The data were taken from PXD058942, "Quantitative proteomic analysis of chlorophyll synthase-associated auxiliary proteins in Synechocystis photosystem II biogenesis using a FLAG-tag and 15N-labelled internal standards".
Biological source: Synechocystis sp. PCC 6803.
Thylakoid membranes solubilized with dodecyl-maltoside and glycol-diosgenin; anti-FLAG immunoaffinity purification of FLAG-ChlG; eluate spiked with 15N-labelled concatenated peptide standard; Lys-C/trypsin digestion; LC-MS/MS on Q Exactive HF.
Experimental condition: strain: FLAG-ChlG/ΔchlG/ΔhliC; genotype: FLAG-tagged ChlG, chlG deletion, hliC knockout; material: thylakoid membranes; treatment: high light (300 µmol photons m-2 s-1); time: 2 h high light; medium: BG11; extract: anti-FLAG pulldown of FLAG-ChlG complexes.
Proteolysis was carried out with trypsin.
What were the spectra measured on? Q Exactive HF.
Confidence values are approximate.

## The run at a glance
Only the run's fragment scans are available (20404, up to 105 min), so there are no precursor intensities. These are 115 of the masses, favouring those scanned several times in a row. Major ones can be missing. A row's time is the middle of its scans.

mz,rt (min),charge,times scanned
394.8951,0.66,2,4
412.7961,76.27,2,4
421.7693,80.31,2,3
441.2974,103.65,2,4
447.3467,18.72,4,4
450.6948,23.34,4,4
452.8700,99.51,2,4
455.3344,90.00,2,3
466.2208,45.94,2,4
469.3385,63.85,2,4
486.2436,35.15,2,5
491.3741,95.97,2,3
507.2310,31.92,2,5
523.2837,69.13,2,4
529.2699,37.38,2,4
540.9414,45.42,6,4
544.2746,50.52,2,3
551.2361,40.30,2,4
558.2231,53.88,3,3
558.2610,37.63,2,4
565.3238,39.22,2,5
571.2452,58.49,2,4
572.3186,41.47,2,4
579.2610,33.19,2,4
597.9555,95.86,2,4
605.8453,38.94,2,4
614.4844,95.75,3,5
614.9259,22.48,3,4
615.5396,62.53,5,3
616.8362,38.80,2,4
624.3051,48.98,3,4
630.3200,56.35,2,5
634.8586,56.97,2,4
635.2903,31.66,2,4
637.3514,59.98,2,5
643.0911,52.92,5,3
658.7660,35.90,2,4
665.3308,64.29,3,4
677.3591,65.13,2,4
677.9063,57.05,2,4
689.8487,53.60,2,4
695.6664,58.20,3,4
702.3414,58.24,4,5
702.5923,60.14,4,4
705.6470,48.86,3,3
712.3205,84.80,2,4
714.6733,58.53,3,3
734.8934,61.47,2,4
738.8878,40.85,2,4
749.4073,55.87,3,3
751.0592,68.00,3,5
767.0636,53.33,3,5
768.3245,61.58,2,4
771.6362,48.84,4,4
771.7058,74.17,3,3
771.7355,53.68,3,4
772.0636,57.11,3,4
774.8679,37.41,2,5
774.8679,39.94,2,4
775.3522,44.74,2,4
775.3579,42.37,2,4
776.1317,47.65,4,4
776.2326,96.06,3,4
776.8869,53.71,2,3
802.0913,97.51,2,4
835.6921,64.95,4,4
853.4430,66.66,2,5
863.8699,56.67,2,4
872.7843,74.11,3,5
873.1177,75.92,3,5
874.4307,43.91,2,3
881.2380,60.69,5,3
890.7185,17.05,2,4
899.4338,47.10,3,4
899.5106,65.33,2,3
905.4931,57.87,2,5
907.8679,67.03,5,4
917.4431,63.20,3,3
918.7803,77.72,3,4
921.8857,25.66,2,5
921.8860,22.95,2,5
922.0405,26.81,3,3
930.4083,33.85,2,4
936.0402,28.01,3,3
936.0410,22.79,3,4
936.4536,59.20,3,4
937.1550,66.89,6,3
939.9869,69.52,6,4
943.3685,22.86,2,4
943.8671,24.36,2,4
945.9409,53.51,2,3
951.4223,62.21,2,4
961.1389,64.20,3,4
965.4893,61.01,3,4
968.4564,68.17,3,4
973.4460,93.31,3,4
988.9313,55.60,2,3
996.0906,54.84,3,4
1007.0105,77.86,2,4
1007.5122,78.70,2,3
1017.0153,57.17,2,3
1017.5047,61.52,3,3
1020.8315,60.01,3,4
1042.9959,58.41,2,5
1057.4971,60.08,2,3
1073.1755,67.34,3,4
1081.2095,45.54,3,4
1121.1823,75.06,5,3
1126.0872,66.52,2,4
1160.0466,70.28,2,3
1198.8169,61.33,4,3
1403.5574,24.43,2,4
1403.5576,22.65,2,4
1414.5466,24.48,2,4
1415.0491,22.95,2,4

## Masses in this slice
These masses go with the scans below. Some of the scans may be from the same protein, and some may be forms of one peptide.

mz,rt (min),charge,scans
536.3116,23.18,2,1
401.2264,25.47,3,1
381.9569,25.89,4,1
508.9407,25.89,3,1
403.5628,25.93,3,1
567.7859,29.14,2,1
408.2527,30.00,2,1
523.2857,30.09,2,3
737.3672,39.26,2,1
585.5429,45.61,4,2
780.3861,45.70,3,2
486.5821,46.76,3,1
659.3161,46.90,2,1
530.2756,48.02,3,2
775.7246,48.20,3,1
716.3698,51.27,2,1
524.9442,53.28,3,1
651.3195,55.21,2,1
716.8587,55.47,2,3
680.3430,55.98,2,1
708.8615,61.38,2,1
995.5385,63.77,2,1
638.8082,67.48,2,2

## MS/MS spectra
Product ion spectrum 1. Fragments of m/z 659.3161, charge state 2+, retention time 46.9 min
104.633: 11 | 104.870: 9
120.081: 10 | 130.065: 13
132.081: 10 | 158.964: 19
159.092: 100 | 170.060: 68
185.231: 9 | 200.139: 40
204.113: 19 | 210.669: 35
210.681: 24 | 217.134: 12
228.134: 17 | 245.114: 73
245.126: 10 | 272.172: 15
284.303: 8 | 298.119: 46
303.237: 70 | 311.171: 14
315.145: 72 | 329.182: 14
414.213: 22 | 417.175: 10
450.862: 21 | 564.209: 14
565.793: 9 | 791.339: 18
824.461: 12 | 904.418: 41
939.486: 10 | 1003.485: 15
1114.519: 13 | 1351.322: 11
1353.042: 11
Proposed sequence: WQVINIM(+15.99)SHSS
Certainty: confident, 99%
From: Small ribosomal subunit protein uS17 (rpsQ, P73311)
Fragment matches: 417.175 [y4]; 564.209 [y5]; 791.339 [y7]; 904.418 [y8]; 1003.485 [y9]; 315.145 [b2]; 414.213 [b3]; 939.486 [y9-CH4SO]; 1114.519 [y10-NH3]; 298.119 [b2-NH3]; 159.092 [immonium W]

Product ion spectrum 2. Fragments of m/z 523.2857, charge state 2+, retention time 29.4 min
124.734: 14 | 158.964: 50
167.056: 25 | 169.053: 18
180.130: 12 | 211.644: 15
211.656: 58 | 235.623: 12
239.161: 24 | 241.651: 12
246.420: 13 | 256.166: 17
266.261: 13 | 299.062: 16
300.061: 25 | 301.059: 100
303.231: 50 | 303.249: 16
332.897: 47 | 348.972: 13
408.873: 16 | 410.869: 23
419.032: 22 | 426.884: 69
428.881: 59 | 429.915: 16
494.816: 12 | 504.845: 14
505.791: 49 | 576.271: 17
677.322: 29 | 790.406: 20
Proposed sequence: AAILTSEGQR
Certainty: fairly confident, 90%
From: Uncharacterized protein slr1128 (slr1128, P72655)
Fragment matches: 576.271 [y5]; 677.322 [y6]; 790.406 [y7]; 256.166 [b3]

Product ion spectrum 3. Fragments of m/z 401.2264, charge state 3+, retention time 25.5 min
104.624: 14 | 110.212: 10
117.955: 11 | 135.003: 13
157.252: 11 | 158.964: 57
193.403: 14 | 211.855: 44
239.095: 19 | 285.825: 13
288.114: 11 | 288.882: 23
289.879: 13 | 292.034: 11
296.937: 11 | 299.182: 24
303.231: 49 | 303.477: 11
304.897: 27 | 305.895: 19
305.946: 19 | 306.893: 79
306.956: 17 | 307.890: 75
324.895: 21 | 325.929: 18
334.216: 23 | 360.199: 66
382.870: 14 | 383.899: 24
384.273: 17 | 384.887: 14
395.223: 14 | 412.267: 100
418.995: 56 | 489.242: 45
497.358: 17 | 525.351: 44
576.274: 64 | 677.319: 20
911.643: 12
Against scan 2, this peptide measures about 156.10 Da heavier. Recurring here: that scan's y5 and y6. Shifted by that mass: scan 2's b3 to 412.267 (b4 here).
Proposed sequence: RAAILTSEGQR
Certainty: confident, 99%
From: Uncharacterized protein slr1128 (slr1128, P72655)
Fragment matches: 360.199 [y3]; 489.242 [y4]; 576.274 [y5]; 677.319 [y6]; 299.182 [b3]; 412.267 [b4]; 525.351 [b5]; 384.273 [a4]; 497.358 [a5]; 395.223 [parent-H2O³⁺]

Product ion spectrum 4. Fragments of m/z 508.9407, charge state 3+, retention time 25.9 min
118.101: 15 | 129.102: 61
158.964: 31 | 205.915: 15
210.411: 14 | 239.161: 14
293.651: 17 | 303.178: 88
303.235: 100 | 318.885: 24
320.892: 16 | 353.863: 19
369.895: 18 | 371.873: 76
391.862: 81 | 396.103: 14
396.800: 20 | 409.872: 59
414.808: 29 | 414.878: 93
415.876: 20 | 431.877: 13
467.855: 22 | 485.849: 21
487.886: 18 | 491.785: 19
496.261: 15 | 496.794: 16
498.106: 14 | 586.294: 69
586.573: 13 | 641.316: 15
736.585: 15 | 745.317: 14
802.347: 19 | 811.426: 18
Proposed sequence: C(+57.02)RVPQLGKPADQR
Certainty: fairly confident, 90%
From: Large ribosomal subunit protein bL17 (rplQ, P73296)
Fragment matches: 303.178 [y2]; 586.294 [y5]; 293.651 [y5²⁺]; 641.316 [b5]; 811.426 [b7]

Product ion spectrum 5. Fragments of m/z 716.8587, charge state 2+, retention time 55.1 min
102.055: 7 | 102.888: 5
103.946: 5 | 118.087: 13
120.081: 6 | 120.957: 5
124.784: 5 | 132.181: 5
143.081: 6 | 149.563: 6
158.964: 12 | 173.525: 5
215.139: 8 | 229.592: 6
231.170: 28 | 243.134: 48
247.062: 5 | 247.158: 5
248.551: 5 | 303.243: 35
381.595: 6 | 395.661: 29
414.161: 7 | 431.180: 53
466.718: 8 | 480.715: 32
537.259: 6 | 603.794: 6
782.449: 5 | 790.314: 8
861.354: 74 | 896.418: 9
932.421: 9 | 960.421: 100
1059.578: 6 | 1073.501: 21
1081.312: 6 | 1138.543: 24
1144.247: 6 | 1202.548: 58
Proposed sequence: RGDNAEM(+15.99)AVIELV
Certainty: confident, 99%
From: Large ribosomal subunit protein bL17 (rplQ, P73296)
Fragment matches: 118.087 [y1]; 231.170 [y2]; 790.314 [b7]; 395.661 [b7²⁺]; 861.354 [b8]; 431.180 [b8²⁺]; 960.421 [b9]; 480.715 [b9²⁺]; 1073.501 [b10]; 537.259 [b10²⁺]; 1202.548 [b11]; 896.418 [b9-CH4SO]; 1138.543 [b11-CH4SO]; 932.421 [a9]; 215.139 [int(IE-CO)]; 243.134 [int(IE)]; 102.055 [immonium E]

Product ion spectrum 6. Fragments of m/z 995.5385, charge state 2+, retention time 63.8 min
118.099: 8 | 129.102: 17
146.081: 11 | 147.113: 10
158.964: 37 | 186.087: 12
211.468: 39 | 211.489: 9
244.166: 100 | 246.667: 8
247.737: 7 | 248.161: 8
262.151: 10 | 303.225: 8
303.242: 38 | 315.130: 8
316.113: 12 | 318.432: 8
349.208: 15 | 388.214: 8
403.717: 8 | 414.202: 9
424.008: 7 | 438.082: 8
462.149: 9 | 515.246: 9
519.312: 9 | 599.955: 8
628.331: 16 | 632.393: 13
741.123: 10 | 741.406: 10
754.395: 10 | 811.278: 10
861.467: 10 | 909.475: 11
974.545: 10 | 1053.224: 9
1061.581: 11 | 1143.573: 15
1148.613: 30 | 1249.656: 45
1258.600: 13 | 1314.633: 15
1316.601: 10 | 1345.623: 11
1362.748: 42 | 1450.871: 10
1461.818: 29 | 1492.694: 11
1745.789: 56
Proposed sequence: ITNAEVLTSSLNDLGITTK
Certainty: confident, 99%
From: Slr0376 protein (slr0376, Q55590)
Fragment matches: 147.113 [y1]; 248.161 [y2]; 349.208 [y3]; 519.312 [y5]; 632.393 [y6]; 861.467 [y8]; 974.545 [y9]; 1061.581 [y10]; 1148.613 [y11]; 1249.656 [y12]; 1362.748 [y13]; 1461.818 [y14]; 628.331 [b6]; 741.406 [b7]; 129.102 [y1-H2O]; 315.130 [int(NAE)]

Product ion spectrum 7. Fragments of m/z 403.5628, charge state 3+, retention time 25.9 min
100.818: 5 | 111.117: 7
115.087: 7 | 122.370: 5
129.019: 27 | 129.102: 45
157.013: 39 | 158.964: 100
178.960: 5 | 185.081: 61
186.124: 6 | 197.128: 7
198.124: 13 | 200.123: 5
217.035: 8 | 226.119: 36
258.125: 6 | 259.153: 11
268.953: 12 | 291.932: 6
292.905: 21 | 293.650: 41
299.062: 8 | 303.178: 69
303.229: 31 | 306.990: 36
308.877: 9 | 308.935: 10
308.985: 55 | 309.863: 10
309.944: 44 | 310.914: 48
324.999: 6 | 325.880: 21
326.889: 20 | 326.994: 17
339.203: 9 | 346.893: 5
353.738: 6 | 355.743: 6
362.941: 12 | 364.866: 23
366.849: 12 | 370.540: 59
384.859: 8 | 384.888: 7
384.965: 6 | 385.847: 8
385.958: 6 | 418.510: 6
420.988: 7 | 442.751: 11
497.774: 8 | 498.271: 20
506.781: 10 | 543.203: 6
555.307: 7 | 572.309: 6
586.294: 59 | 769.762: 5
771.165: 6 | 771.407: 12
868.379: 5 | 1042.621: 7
Compared with scan 4, the neutral mass is about 316.13 Da lighter. Shared peaks include scan 4's y2, y5 and y5²⁺.
Proposed sequence: VPQLGKPADQR
Certainty: confident, 99%
From: Large ribosomal subunit protein bL17 (rplQ, P73296)
Fragment matches: 303.178 [y2]; 586.294 [y5]; 293.650 [y5²⁺]; 771.407 [y7]; 442.751 [y8²⁺]; 506.781 [y9²⁺]; 555.307 [y10²⁺]; 370.540 [y10³⁺]; 197.128 [b2]; 497.774 [y9-H2O²⁺]; 498.271 [y9-NH3²⁺]; 339.203 [int(PQL)]

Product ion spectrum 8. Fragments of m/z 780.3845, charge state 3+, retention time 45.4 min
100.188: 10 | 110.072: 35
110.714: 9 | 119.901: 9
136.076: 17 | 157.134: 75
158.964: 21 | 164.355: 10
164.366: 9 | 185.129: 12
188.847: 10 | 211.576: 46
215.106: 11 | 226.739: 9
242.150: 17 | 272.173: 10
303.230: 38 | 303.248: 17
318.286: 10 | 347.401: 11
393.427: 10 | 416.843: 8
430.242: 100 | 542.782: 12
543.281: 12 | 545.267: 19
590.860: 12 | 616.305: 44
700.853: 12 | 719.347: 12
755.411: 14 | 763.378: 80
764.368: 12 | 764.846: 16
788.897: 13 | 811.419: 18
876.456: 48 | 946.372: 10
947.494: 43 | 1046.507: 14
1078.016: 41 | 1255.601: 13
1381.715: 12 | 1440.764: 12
Proposed sequence: ALGYM(+15.99)YDKPTVHALFADAPSR
Certainty: confident, 99%
From: Large ribosomal subunit protein bL17 (rplQ, P73296)
Fragment matches: 430.242 [y4]; 545.267 [y5]; 616.305 [y6]; 763.378 [y7]; 876.456 [y8]; 947.494 [y9]; 542.782 [y10²⁺]; 1381.715 [y13]; 755.411 [y14²⁺]; 1078.016 [y19²⁺]; 185.129 [b2]; 242.150 [b3]; 1255.601 [b11]; 788.897 [b14²⁺]; 157.134 [a2]; 110.072 [immonium H]; 136.076 [immonium Y]; 543.281 [y10²⁺+i]

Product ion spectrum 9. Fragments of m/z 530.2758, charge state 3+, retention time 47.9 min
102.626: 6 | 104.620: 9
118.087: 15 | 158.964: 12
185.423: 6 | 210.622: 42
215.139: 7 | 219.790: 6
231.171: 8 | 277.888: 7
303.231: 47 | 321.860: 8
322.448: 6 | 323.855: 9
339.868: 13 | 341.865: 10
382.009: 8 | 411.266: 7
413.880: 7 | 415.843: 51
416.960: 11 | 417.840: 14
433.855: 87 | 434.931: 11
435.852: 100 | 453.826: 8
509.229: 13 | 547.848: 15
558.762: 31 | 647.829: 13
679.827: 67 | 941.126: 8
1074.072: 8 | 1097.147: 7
Against scan 5, this peptide measures about 156.10 Da heavier. The peaks in common include scan 5's y1 and y2. Shifted by that mass, divided by the ion's charge: that scan's b8²⁺ to 509.229 (b9²⁺ here), b9²⁺ to 558.762 (b10²⁺ here).
Proposed sequence: RRGDNAEM(+15.99)AVIELV
Certainty: fairly confident, 90%
From: Large ribosomal subunit protein bL17 (rplQ, P73296)
Fragment matches: 118.087 [y1]; 231.171 [y2]; 509.229 [b9²⁺]; 558.762 [b10²⁺]; 679.827 [b12²⁺]

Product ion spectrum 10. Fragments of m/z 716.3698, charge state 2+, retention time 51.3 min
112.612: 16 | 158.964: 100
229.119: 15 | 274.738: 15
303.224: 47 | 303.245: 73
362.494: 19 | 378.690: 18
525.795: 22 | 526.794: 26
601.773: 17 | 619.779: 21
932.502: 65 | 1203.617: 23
Proposed sequence: VEDGVTNALSELGK
Certainty: tentative, 60%
From: Thylakoid protein sll1769 (sll1769, P73628), if the peptide is right
Fragment matches: 932.502 [y9]; 1203.617 [y12]; 229.119 [b2]

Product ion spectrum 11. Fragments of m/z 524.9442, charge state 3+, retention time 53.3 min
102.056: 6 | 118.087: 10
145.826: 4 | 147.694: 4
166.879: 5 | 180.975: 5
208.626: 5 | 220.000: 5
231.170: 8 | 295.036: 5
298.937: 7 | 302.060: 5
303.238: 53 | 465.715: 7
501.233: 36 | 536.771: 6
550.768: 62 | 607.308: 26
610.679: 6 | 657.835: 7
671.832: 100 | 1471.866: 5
Compared with scan 9, the neutral mass is about 15.99 Da lighter. Shared peaks include that scan's y1 and y2. Moved by the same mass, divided by the ion's charge: scan 9's b9²⁺ to 501.233, b10²⁺ to 550.768, b12²⁺ to 671.832.
Proposed sequence: RRGDNAEMAVIELV
Certainty: fairly confident, 90%
From: Large ribosomal subunit protein bL17 (rplQ, P73296)
Fragment matches: 118.087 [y1]; 231.170 [y2]; 465.715 [b8²⁺]; 501.233 [b9²⁺]; 550.768 [b10²⁺]; 607.308 [b11²⁺]; 671.832 [b12²⁺]; 102.056 [immonium E]

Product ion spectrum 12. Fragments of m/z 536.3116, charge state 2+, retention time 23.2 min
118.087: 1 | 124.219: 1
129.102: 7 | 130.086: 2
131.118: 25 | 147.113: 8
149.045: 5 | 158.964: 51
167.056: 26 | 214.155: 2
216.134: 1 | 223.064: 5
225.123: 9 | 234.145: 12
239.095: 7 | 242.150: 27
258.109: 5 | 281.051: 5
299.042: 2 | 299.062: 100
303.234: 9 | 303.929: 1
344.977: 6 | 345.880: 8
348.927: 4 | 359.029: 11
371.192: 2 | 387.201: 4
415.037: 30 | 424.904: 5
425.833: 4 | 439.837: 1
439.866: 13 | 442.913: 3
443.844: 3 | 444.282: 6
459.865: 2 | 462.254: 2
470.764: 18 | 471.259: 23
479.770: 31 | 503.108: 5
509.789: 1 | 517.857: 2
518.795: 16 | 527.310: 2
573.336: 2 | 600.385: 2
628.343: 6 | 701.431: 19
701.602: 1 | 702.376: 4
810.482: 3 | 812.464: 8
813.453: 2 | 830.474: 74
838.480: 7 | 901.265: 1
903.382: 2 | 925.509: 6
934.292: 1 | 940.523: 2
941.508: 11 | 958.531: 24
Proposed sequence: IQETRPLSK
Certainty: confident, 99%
From: Small ribosomal subunit protein uS17 (rpsQ, P73311)
Fragment matches: 147.113 [y1]; 234.145 [y2]; 444.282 [y4]; 600.385 [y5]; 701.431 [y6]; 830.474 [y7]; 958.531 [y8]; 479.770 [y8²⁺]; 242.150 [b2]; 371.192 [b3]; 628.343 [b5]; 838.480 [b7]; 925.509 [b8]; 129.102 [y1-H2O]; 130.086 [y1-NH3]; 216.134 [y2-H2O]; 812.464 [y7-H2O]; 813.453 [y7-NH3]; 940.523 [y8-H2O]; 941.508 [y8-NH3]; 470.764 [y8-H2O²⁺]; 471.259 [y8-NH3²⁺]; 225.123 [b2-NH3]; 214.155 [a2]; 810.482 [a7]; 527.310 [parent-H2O²⁺]; 258.109 [int(QE)]; 387.201 [int(ETR)]

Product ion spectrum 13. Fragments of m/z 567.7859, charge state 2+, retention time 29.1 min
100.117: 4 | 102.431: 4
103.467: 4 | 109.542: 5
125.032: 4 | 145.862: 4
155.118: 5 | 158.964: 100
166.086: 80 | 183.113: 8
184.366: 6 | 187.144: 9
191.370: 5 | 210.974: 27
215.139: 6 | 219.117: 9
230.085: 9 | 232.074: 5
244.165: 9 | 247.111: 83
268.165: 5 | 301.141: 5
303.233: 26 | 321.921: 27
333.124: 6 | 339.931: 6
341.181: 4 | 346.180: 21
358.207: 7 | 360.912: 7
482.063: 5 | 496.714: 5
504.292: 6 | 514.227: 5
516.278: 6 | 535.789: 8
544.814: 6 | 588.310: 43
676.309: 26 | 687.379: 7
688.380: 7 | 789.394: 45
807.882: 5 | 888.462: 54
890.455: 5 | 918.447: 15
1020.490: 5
Proposed sequence: VM(+15.99)VIC(+57.02)SANPK
Certainty: confident, 99%
From: Large ribosomal subunit protein bL36 (rpmJ, P73300)
Fragment matches: 244.165 [y2]; 358.207 [y3]; 516.278 [y5]; 676.309 [y6]; 789.394 [y7]; 888.462 [y8]; 247.111 [b2]; 346.180 [b3]; 341.181 [y3-NH3]; 183.113 [b2-CH4SO]; 219.117 [a2]; 535.789 [parent-CH4SO²⁺]

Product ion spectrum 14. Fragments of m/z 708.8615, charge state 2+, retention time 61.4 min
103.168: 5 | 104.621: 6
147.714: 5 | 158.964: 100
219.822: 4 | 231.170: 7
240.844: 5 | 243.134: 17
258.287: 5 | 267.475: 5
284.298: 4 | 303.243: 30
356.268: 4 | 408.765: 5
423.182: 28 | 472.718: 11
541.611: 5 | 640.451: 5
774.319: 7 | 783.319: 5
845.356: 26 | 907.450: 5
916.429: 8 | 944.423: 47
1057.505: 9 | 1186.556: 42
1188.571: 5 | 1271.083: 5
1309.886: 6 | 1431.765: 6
Against scan 5, this peptide measures about 15.99 Da lighter. The peaks in common include that scan's y2. Moved by the same mass, divided by the ion's charge: scan 5's b7 to 774.319, b8 to 845.356, b8²⁺ to 423.182, b9 to 944.423, b9²⁺ to 472.718.
Proposed sequence: RGDNAEMAVIELV
Certainty: fairly confident, 90%
From: Large ribosomal subunit protein bL17 (rplQ, P73296)
Fragment matches: 231.170 [y2]; 774.319 [b7]; 845.356 [b8]; 423.182 [b8²⁺]; 944.423 [b9]; 472.718 [b9²⁺]; 1057.505 [b10]; 1186.556 [b11]; 916.429 [a9]; 243.134 [int(IE)]

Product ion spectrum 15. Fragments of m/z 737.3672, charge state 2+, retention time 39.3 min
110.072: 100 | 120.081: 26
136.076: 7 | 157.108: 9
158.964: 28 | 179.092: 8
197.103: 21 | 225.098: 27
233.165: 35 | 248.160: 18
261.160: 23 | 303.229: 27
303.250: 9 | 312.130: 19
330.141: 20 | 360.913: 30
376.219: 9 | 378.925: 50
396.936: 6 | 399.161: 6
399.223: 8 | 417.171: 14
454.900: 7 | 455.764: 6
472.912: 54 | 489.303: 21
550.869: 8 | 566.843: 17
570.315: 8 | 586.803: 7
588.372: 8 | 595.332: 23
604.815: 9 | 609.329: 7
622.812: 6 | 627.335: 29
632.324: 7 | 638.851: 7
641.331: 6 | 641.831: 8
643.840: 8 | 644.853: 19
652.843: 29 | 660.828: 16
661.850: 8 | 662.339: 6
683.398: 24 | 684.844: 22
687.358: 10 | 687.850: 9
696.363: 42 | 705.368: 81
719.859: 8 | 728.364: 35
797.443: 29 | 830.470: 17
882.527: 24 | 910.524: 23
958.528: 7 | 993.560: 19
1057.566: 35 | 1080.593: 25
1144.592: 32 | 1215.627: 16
Proposed sequence: RWQVINIM(+15.99)SHSS
Certainty: confident, 99%
From: Small ribosomal subunit protein uS17 (rpsQ, P73311)
Fragment matches: 330.141 [y3]; 417.171 [y4]; 570.315 [b4]; 683.398 [b5]; 797.443 [b6]; 399.223 [b6²⁺]; 910.524 [b7]; 455.764 [b7²⁺]; 1057.566 [b8]; 1144.592 [b9]; 641.331 [b10²⁺]; 684.844 [b11²⁺]; 312.130 [y3-H2O]; 399.161 [y4-H2O]; 993.560 [b8-CH4SO]; 1080.593 [b9-CH4SO]; 632.324 [b10-H2O²⁺]; 882.527 [a7]; 705.368 [parent-CH4SO²⁺]; 728.364 [parent-H2O²⁺]; 110.072 [immonium H]; 641.831 [b10²⁺+i]

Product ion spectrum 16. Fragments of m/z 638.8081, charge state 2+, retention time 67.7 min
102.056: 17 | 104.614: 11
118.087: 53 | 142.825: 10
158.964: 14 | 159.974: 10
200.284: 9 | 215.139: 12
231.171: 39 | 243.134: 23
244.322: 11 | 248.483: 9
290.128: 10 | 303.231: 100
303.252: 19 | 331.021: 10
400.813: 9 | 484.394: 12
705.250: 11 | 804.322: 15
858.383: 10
Against scan 5, this peptide measures about 156.10 Da lighter. Recurring here: that scan's y1 and y2. Moved by the same mass: scan 5's b8 to 705.250 (b7 here), b9 to 804.322 (b8 here).
Proposed sequence: GDNAEM(+15.99)AVIELV
Certainty: fairly confident, 90%
From: Large ribosomal subunit protein bL17 (rplQ, P73296)
Fragment matches: 118.087 [y1]; 231.171 [y2]; 705.250 [b7]; 804.322 [b8]; 102.056 [immonium E]

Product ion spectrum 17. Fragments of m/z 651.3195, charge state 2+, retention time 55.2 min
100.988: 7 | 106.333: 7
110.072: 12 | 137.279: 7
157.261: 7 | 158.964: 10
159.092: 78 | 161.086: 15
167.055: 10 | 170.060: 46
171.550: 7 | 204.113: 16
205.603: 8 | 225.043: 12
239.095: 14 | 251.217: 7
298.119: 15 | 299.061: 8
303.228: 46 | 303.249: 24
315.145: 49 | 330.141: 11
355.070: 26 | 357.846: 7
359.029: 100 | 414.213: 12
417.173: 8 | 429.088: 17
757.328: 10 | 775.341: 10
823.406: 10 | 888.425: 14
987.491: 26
Against scan 1, the neutral mass is about 15.99 Da lighter. Shared peaks include that scan's b2, b3 and y4. Shifted by that mass: scan 1's y7 to 775.341, y8 to 888.425, y9 to 987.491.
Proposed sequence: WQVINIMSHSS
Certainty: confident, 99%
From: Small ribosomal subunit protein uS17 (rpsQ, P73311)
Fragment matches: 330.141 [y3]; 417.173 [y4]; 775.341 [y7]; 888.425 [y8]; 987.491 [y9]; 315.145 [b2]; 414.213 [b3]; 757.328 [y7-H2O]; 298.119 [b2-NH3]; 110.072 [immonium H]; 159.092 [immonium W]

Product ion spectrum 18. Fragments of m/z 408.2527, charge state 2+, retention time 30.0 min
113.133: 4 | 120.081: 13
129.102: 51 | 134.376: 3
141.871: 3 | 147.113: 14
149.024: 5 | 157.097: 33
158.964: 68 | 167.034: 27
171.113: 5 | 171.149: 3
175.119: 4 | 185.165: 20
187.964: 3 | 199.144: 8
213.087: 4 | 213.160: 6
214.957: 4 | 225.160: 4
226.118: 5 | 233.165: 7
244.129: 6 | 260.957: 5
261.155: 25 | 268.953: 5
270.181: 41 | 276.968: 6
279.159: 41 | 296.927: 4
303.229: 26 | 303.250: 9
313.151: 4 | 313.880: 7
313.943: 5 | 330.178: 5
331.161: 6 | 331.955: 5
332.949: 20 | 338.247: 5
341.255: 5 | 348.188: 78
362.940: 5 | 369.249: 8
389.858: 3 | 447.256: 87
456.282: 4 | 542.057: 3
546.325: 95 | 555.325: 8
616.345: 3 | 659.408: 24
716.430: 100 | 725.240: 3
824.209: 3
Proposed sequence: VGIVVSNK
Certainty: confident, 99%
From: Small ribosomal subunit protein uS17 (rpsQ, P73311)
Fragment matches: 147.113 [y1]; 261.155 [y2]; 348.188 [y3]; 447.256 [y4]; 546.325 [y5]; 659.408 [y6]; 716.430 [y7]; 157.097 [b2]; 270.181 [b3]; 369.249 [b4]; 244.129 [y2-NH3]; 330.178 [y3-H2O]; 331.161 [y3-NH3]; 129.102 [a2]; 341.255 [a4]; 171.113 [int(GI)]; 171.149 [int(VV-CO)]; 185.165 [int(IV-CO)]; 199.144 [int(VV)]; 213.160 [int(IV)]

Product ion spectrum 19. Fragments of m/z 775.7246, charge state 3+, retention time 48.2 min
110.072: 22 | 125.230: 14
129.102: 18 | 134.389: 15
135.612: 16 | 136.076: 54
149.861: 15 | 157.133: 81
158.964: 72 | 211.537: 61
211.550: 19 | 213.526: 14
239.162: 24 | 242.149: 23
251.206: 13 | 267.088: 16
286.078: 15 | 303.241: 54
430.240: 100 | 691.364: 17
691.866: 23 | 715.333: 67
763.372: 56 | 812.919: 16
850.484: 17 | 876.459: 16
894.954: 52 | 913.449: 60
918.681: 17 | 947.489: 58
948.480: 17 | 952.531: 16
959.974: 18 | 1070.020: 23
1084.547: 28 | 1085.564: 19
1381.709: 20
Proposed sequence: ALGYMYDKPTVHALFADAPSR as its M+2 isotope
Certainty: confident, 99%
From: Large ribosomal subunit protein bL17 (rplQ, P73296)
Fragment matches: 430.240 [y4]; 763.372 [y7]; 876.459 [y8]; 947.489 [y9]; 1084.547 [y10]; 1381.709 [y13]; 691.364 [y13²⁺]; 812.919 [y15²⁺]; 959.974 [y17²⁺]; 1070.020 [y19²⁺]; 242.149 [b3]; 157.133 [a2]; 110.072 [immonium H]; 136.076 [immonium Y]; 691.866 [y13²⁺+i]

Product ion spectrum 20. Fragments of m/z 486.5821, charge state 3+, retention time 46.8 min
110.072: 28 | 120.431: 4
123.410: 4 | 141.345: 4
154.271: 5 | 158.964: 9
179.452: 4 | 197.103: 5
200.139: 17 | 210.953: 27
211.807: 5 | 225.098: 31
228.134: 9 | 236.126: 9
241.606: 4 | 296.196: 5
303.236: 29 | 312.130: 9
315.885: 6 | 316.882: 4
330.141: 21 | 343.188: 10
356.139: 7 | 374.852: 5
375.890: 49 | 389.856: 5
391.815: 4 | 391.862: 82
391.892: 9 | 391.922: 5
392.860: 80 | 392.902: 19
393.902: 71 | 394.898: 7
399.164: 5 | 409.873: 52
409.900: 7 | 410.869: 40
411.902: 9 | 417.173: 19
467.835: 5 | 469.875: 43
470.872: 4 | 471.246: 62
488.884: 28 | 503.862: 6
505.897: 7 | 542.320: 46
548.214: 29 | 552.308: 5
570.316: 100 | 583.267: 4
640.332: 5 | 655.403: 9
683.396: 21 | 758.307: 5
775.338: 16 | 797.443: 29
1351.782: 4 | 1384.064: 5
Relative to scan 15, this peptide measures about 16.00 Da lighter. Shared peaks include scan 15's b4, b5, b6, y3 and y4.
Proposed sequence: RWQVINIMSHSS
Certainty: confident, 99%
From: Small ribosomal subunit protein uS17 (rpsQ, P73311)
Fragment matches: 330.141 [y3]; 417.173 [y4]; 548.214 [y5]; 775.338 [y7]; 343.188 [b2]; 471.246 [b3]; 236.126 [b3²⁺]; 570.316 [b4]; 683.396 [b5]; 797.443 [b6]; 312.130 [y3-H2O]; 399.164 [y4-H2O]; 758.307 [y7-NH3]; 552.308 [b4-H2O]; 542.320 [a4]; 655.403 [a5]; 356.139 [int(MSH)]; 110.072 [immonium H]

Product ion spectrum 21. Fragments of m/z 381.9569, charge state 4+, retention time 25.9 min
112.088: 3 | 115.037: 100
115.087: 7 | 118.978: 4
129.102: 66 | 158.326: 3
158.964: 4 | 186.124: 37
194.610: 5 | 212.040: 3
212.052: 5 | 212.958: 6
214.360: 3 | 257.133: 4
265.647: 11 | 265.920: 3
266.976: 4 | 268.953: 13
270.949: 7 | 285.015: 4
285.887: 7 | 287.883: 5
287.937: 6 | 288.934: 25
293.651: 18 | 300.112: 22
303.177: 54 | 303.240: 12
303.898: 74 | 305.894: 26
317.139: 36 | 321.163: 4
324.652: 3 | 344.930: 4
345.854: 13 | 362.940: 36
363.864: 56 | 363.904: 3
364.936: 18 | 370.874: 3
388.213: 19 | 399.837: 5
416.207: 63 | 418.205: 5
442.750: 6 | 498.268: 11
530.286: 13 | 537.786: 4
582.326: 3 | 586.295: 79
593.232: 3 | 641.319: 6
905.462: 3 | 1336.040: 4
Same neutral mass as scan 4, at another charge and at about the same time. Recurring here: scan 4's b5, y2, y5 and y5²⁺.
Proposed sequence: C(+57.02)RVPQLGKPADQR
Certainty: confident, 99%
From: Large ribosomal subunit protein bL17 (rplQ, P73296)
Fragment matches: 303.177 [y2]; 418.205 [y3]; 586.295 [y5]; 293.651 [y5²⁺]; 442.750 [y8²⁺]; 317.139 [b2]; 416.207 [b3]; 257.133 [b4²⁺]; 641.319 [b5]; 321.163 [b5²⁺]; 498.268 [y9-NH3²⁺]; 300.112 [b2-NH3]; 388.213 [a3]; 112.088 [immonium R-NH3]

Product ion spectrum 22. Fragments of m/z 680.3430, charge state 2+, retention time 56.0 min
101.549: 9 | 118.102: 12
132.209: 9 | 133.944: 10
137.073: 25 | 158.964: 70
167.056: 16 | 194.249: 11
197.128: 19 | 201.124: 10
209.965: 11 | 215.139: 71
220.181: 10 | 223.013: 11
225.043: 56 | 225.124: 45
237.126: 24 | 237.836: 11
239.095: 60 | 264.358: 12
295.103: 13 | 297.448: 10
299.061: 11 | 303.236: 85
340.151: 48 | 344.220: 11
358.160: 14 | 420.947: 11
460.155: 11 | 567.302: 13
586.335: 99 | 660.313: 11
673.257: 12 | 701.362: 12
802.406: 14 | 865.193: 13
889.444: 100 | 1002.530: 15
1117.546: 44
Proposed sequence: ELDISTDPWGVK
Certainty: confident, 99%
From: Uncharacterized protein slr1128 (slr1128, P72655)
Fragment matches: 586.335 [y5]; 701.362 [y6]; 802.406 [y7]; 889.444 [y8]; 1002.530 [y9]; 1117.546 [y10]; 358.160 [b3]; 225.124 [b2-H2O]; 340.151 [b3-H2O]; 215.139 [a2]; 201.124 [int(IS)]

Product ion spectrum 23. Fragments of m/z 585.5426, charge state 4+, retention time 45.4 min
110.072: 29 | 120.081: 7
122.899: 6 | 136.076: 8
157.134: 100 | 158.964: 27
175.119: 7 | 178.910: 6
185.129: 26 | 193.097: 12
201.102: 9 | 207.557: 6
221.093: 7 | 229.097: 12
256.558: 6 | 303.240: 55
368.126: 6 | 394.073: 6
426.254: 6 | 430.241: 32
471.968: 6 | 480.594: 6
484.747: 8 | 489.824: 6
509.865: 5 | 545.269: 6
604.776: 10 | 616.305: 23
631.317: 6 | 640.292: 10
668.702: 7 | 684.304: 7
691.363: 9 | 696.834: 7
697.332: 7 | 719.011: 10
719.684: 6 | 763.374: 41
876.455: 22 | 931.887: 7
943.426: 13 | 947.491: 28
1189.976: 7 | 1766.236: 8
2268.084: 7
The same neutral mass as scan 8, in a different charge state and at about the same time. Recurring here: scan 8's b2, y4, y5, y6, y7, y8 and y9.
Proposed sequence: ALGYM(+15.99)YDKPTVHALFADAPSR
Certainty: confident, 99%
From: Large ribosomal subunit protein bL17 (rplQ, P73296)
Fragment matches: 175.119 [y1]; 430.241 [y4]; 545.269 [y5]; 616.305 [y6]; 763.374 [y7]; 876.455 [y8]; 947.491 [y9]; 691.363 [y13²⁺]; 719.011 [y19³⁺]; 2268.084 [y20]; 185.129 [b2]; 696.834 [b12²⁺]; 157.134 [a2]; 193.097 [int(GY-CO)]; 221.093 [int(GY)]; 368.126 [int(GYM(+15.99))]; 110.072 [immonium H]; 120.081 [immonium F]; 136.076 [immonium Y]; 697.332 [b12²⁺+i]

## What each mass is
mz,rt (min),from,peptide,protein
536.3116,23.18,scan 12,IQETRPLSK,rpsQ
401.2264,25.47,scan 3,RAAILTSEGQR,slr1128
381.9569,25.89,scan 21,C(+57.02)RVPQLGKPADQR,rplQ
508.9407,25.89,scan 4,C(+57.02)RVPQLGKPADQR,rplQ
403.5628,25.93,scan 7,VPQLGKPADQR,rplQ
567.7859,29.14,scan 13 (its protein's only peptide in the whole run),VM(+15.99)VIC(+57.02)SANPK,rpmJ (rests on one peptide)
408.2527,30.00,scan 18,VGIVVSNK,rpsQ
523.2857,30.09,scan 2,AAILTSEGQR,slr1128
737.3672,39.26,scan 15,RWQVINIM(+15.99)SHSS,rpsQ
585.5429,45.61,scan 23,ALGYM(+15.99)YDKPTVHALFADAPSR,rplQ
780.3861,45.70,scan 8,ALGYM(+15.99)YDKPTVHALFADAPSR,rplQ
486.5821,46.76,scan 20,RWQVINIMSHSS,rpsQ
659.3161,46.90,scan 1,WQVINIM(+15.99)SHSS,rpsQ
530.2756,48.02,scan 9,RRGDNAEM(+15.99)AVIELV,rplQ
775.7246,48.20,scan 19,ALGYMYDKPTVHALFADAPSR as its M+2 isotope,rplQ
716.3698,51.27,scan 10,VEDGVTNALSELGK (uncertain),"sll1769, if the peptide is right"
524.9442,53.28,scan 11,RRGDNAEMAVIELV,rplQ
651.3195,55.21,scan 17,WQVINIMSHSS,rpsQ
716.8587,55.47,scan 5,RGDNAEM(+15.99)AVIELV,rplQ
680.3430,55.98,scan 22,ELDISTDPWGVK,slr1128
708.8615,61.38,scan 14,RGDNAEMAVIELV,rplQ
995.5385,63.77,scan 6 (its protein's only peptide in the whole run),ITNAEVLTSSLNDLGITTK,Slr0376 protein (Q55590) (rests on one peptide)
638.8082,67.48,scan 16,GDNAEM(+15.99)AVIELV,rplQ

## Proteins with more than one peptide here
- Scans 1, 12, 15, 17, 18 and 20: 4 peptides of Small ribosomal subunit protein uS17 (rpsQ, P73311). These scans cover residues 7-14, 59-67 and 70-81 of its 81 residues.
- Scans 2, 3 and 22: 3 peptides of Uncharacterized protein slr1128 (slr1128, P72655). These scans cover residues 142-153 and 183-193 of its 321 residues.
- Scans 4, 5, 7, 8, 9, 11, 14, 16, 19, 21 and 23: 6 peptides of Large ribosomal subunit protein bL17 (rplQ, P73296). These scans cover residues 5-17, 66-86 and 103-116 of its 116 residues.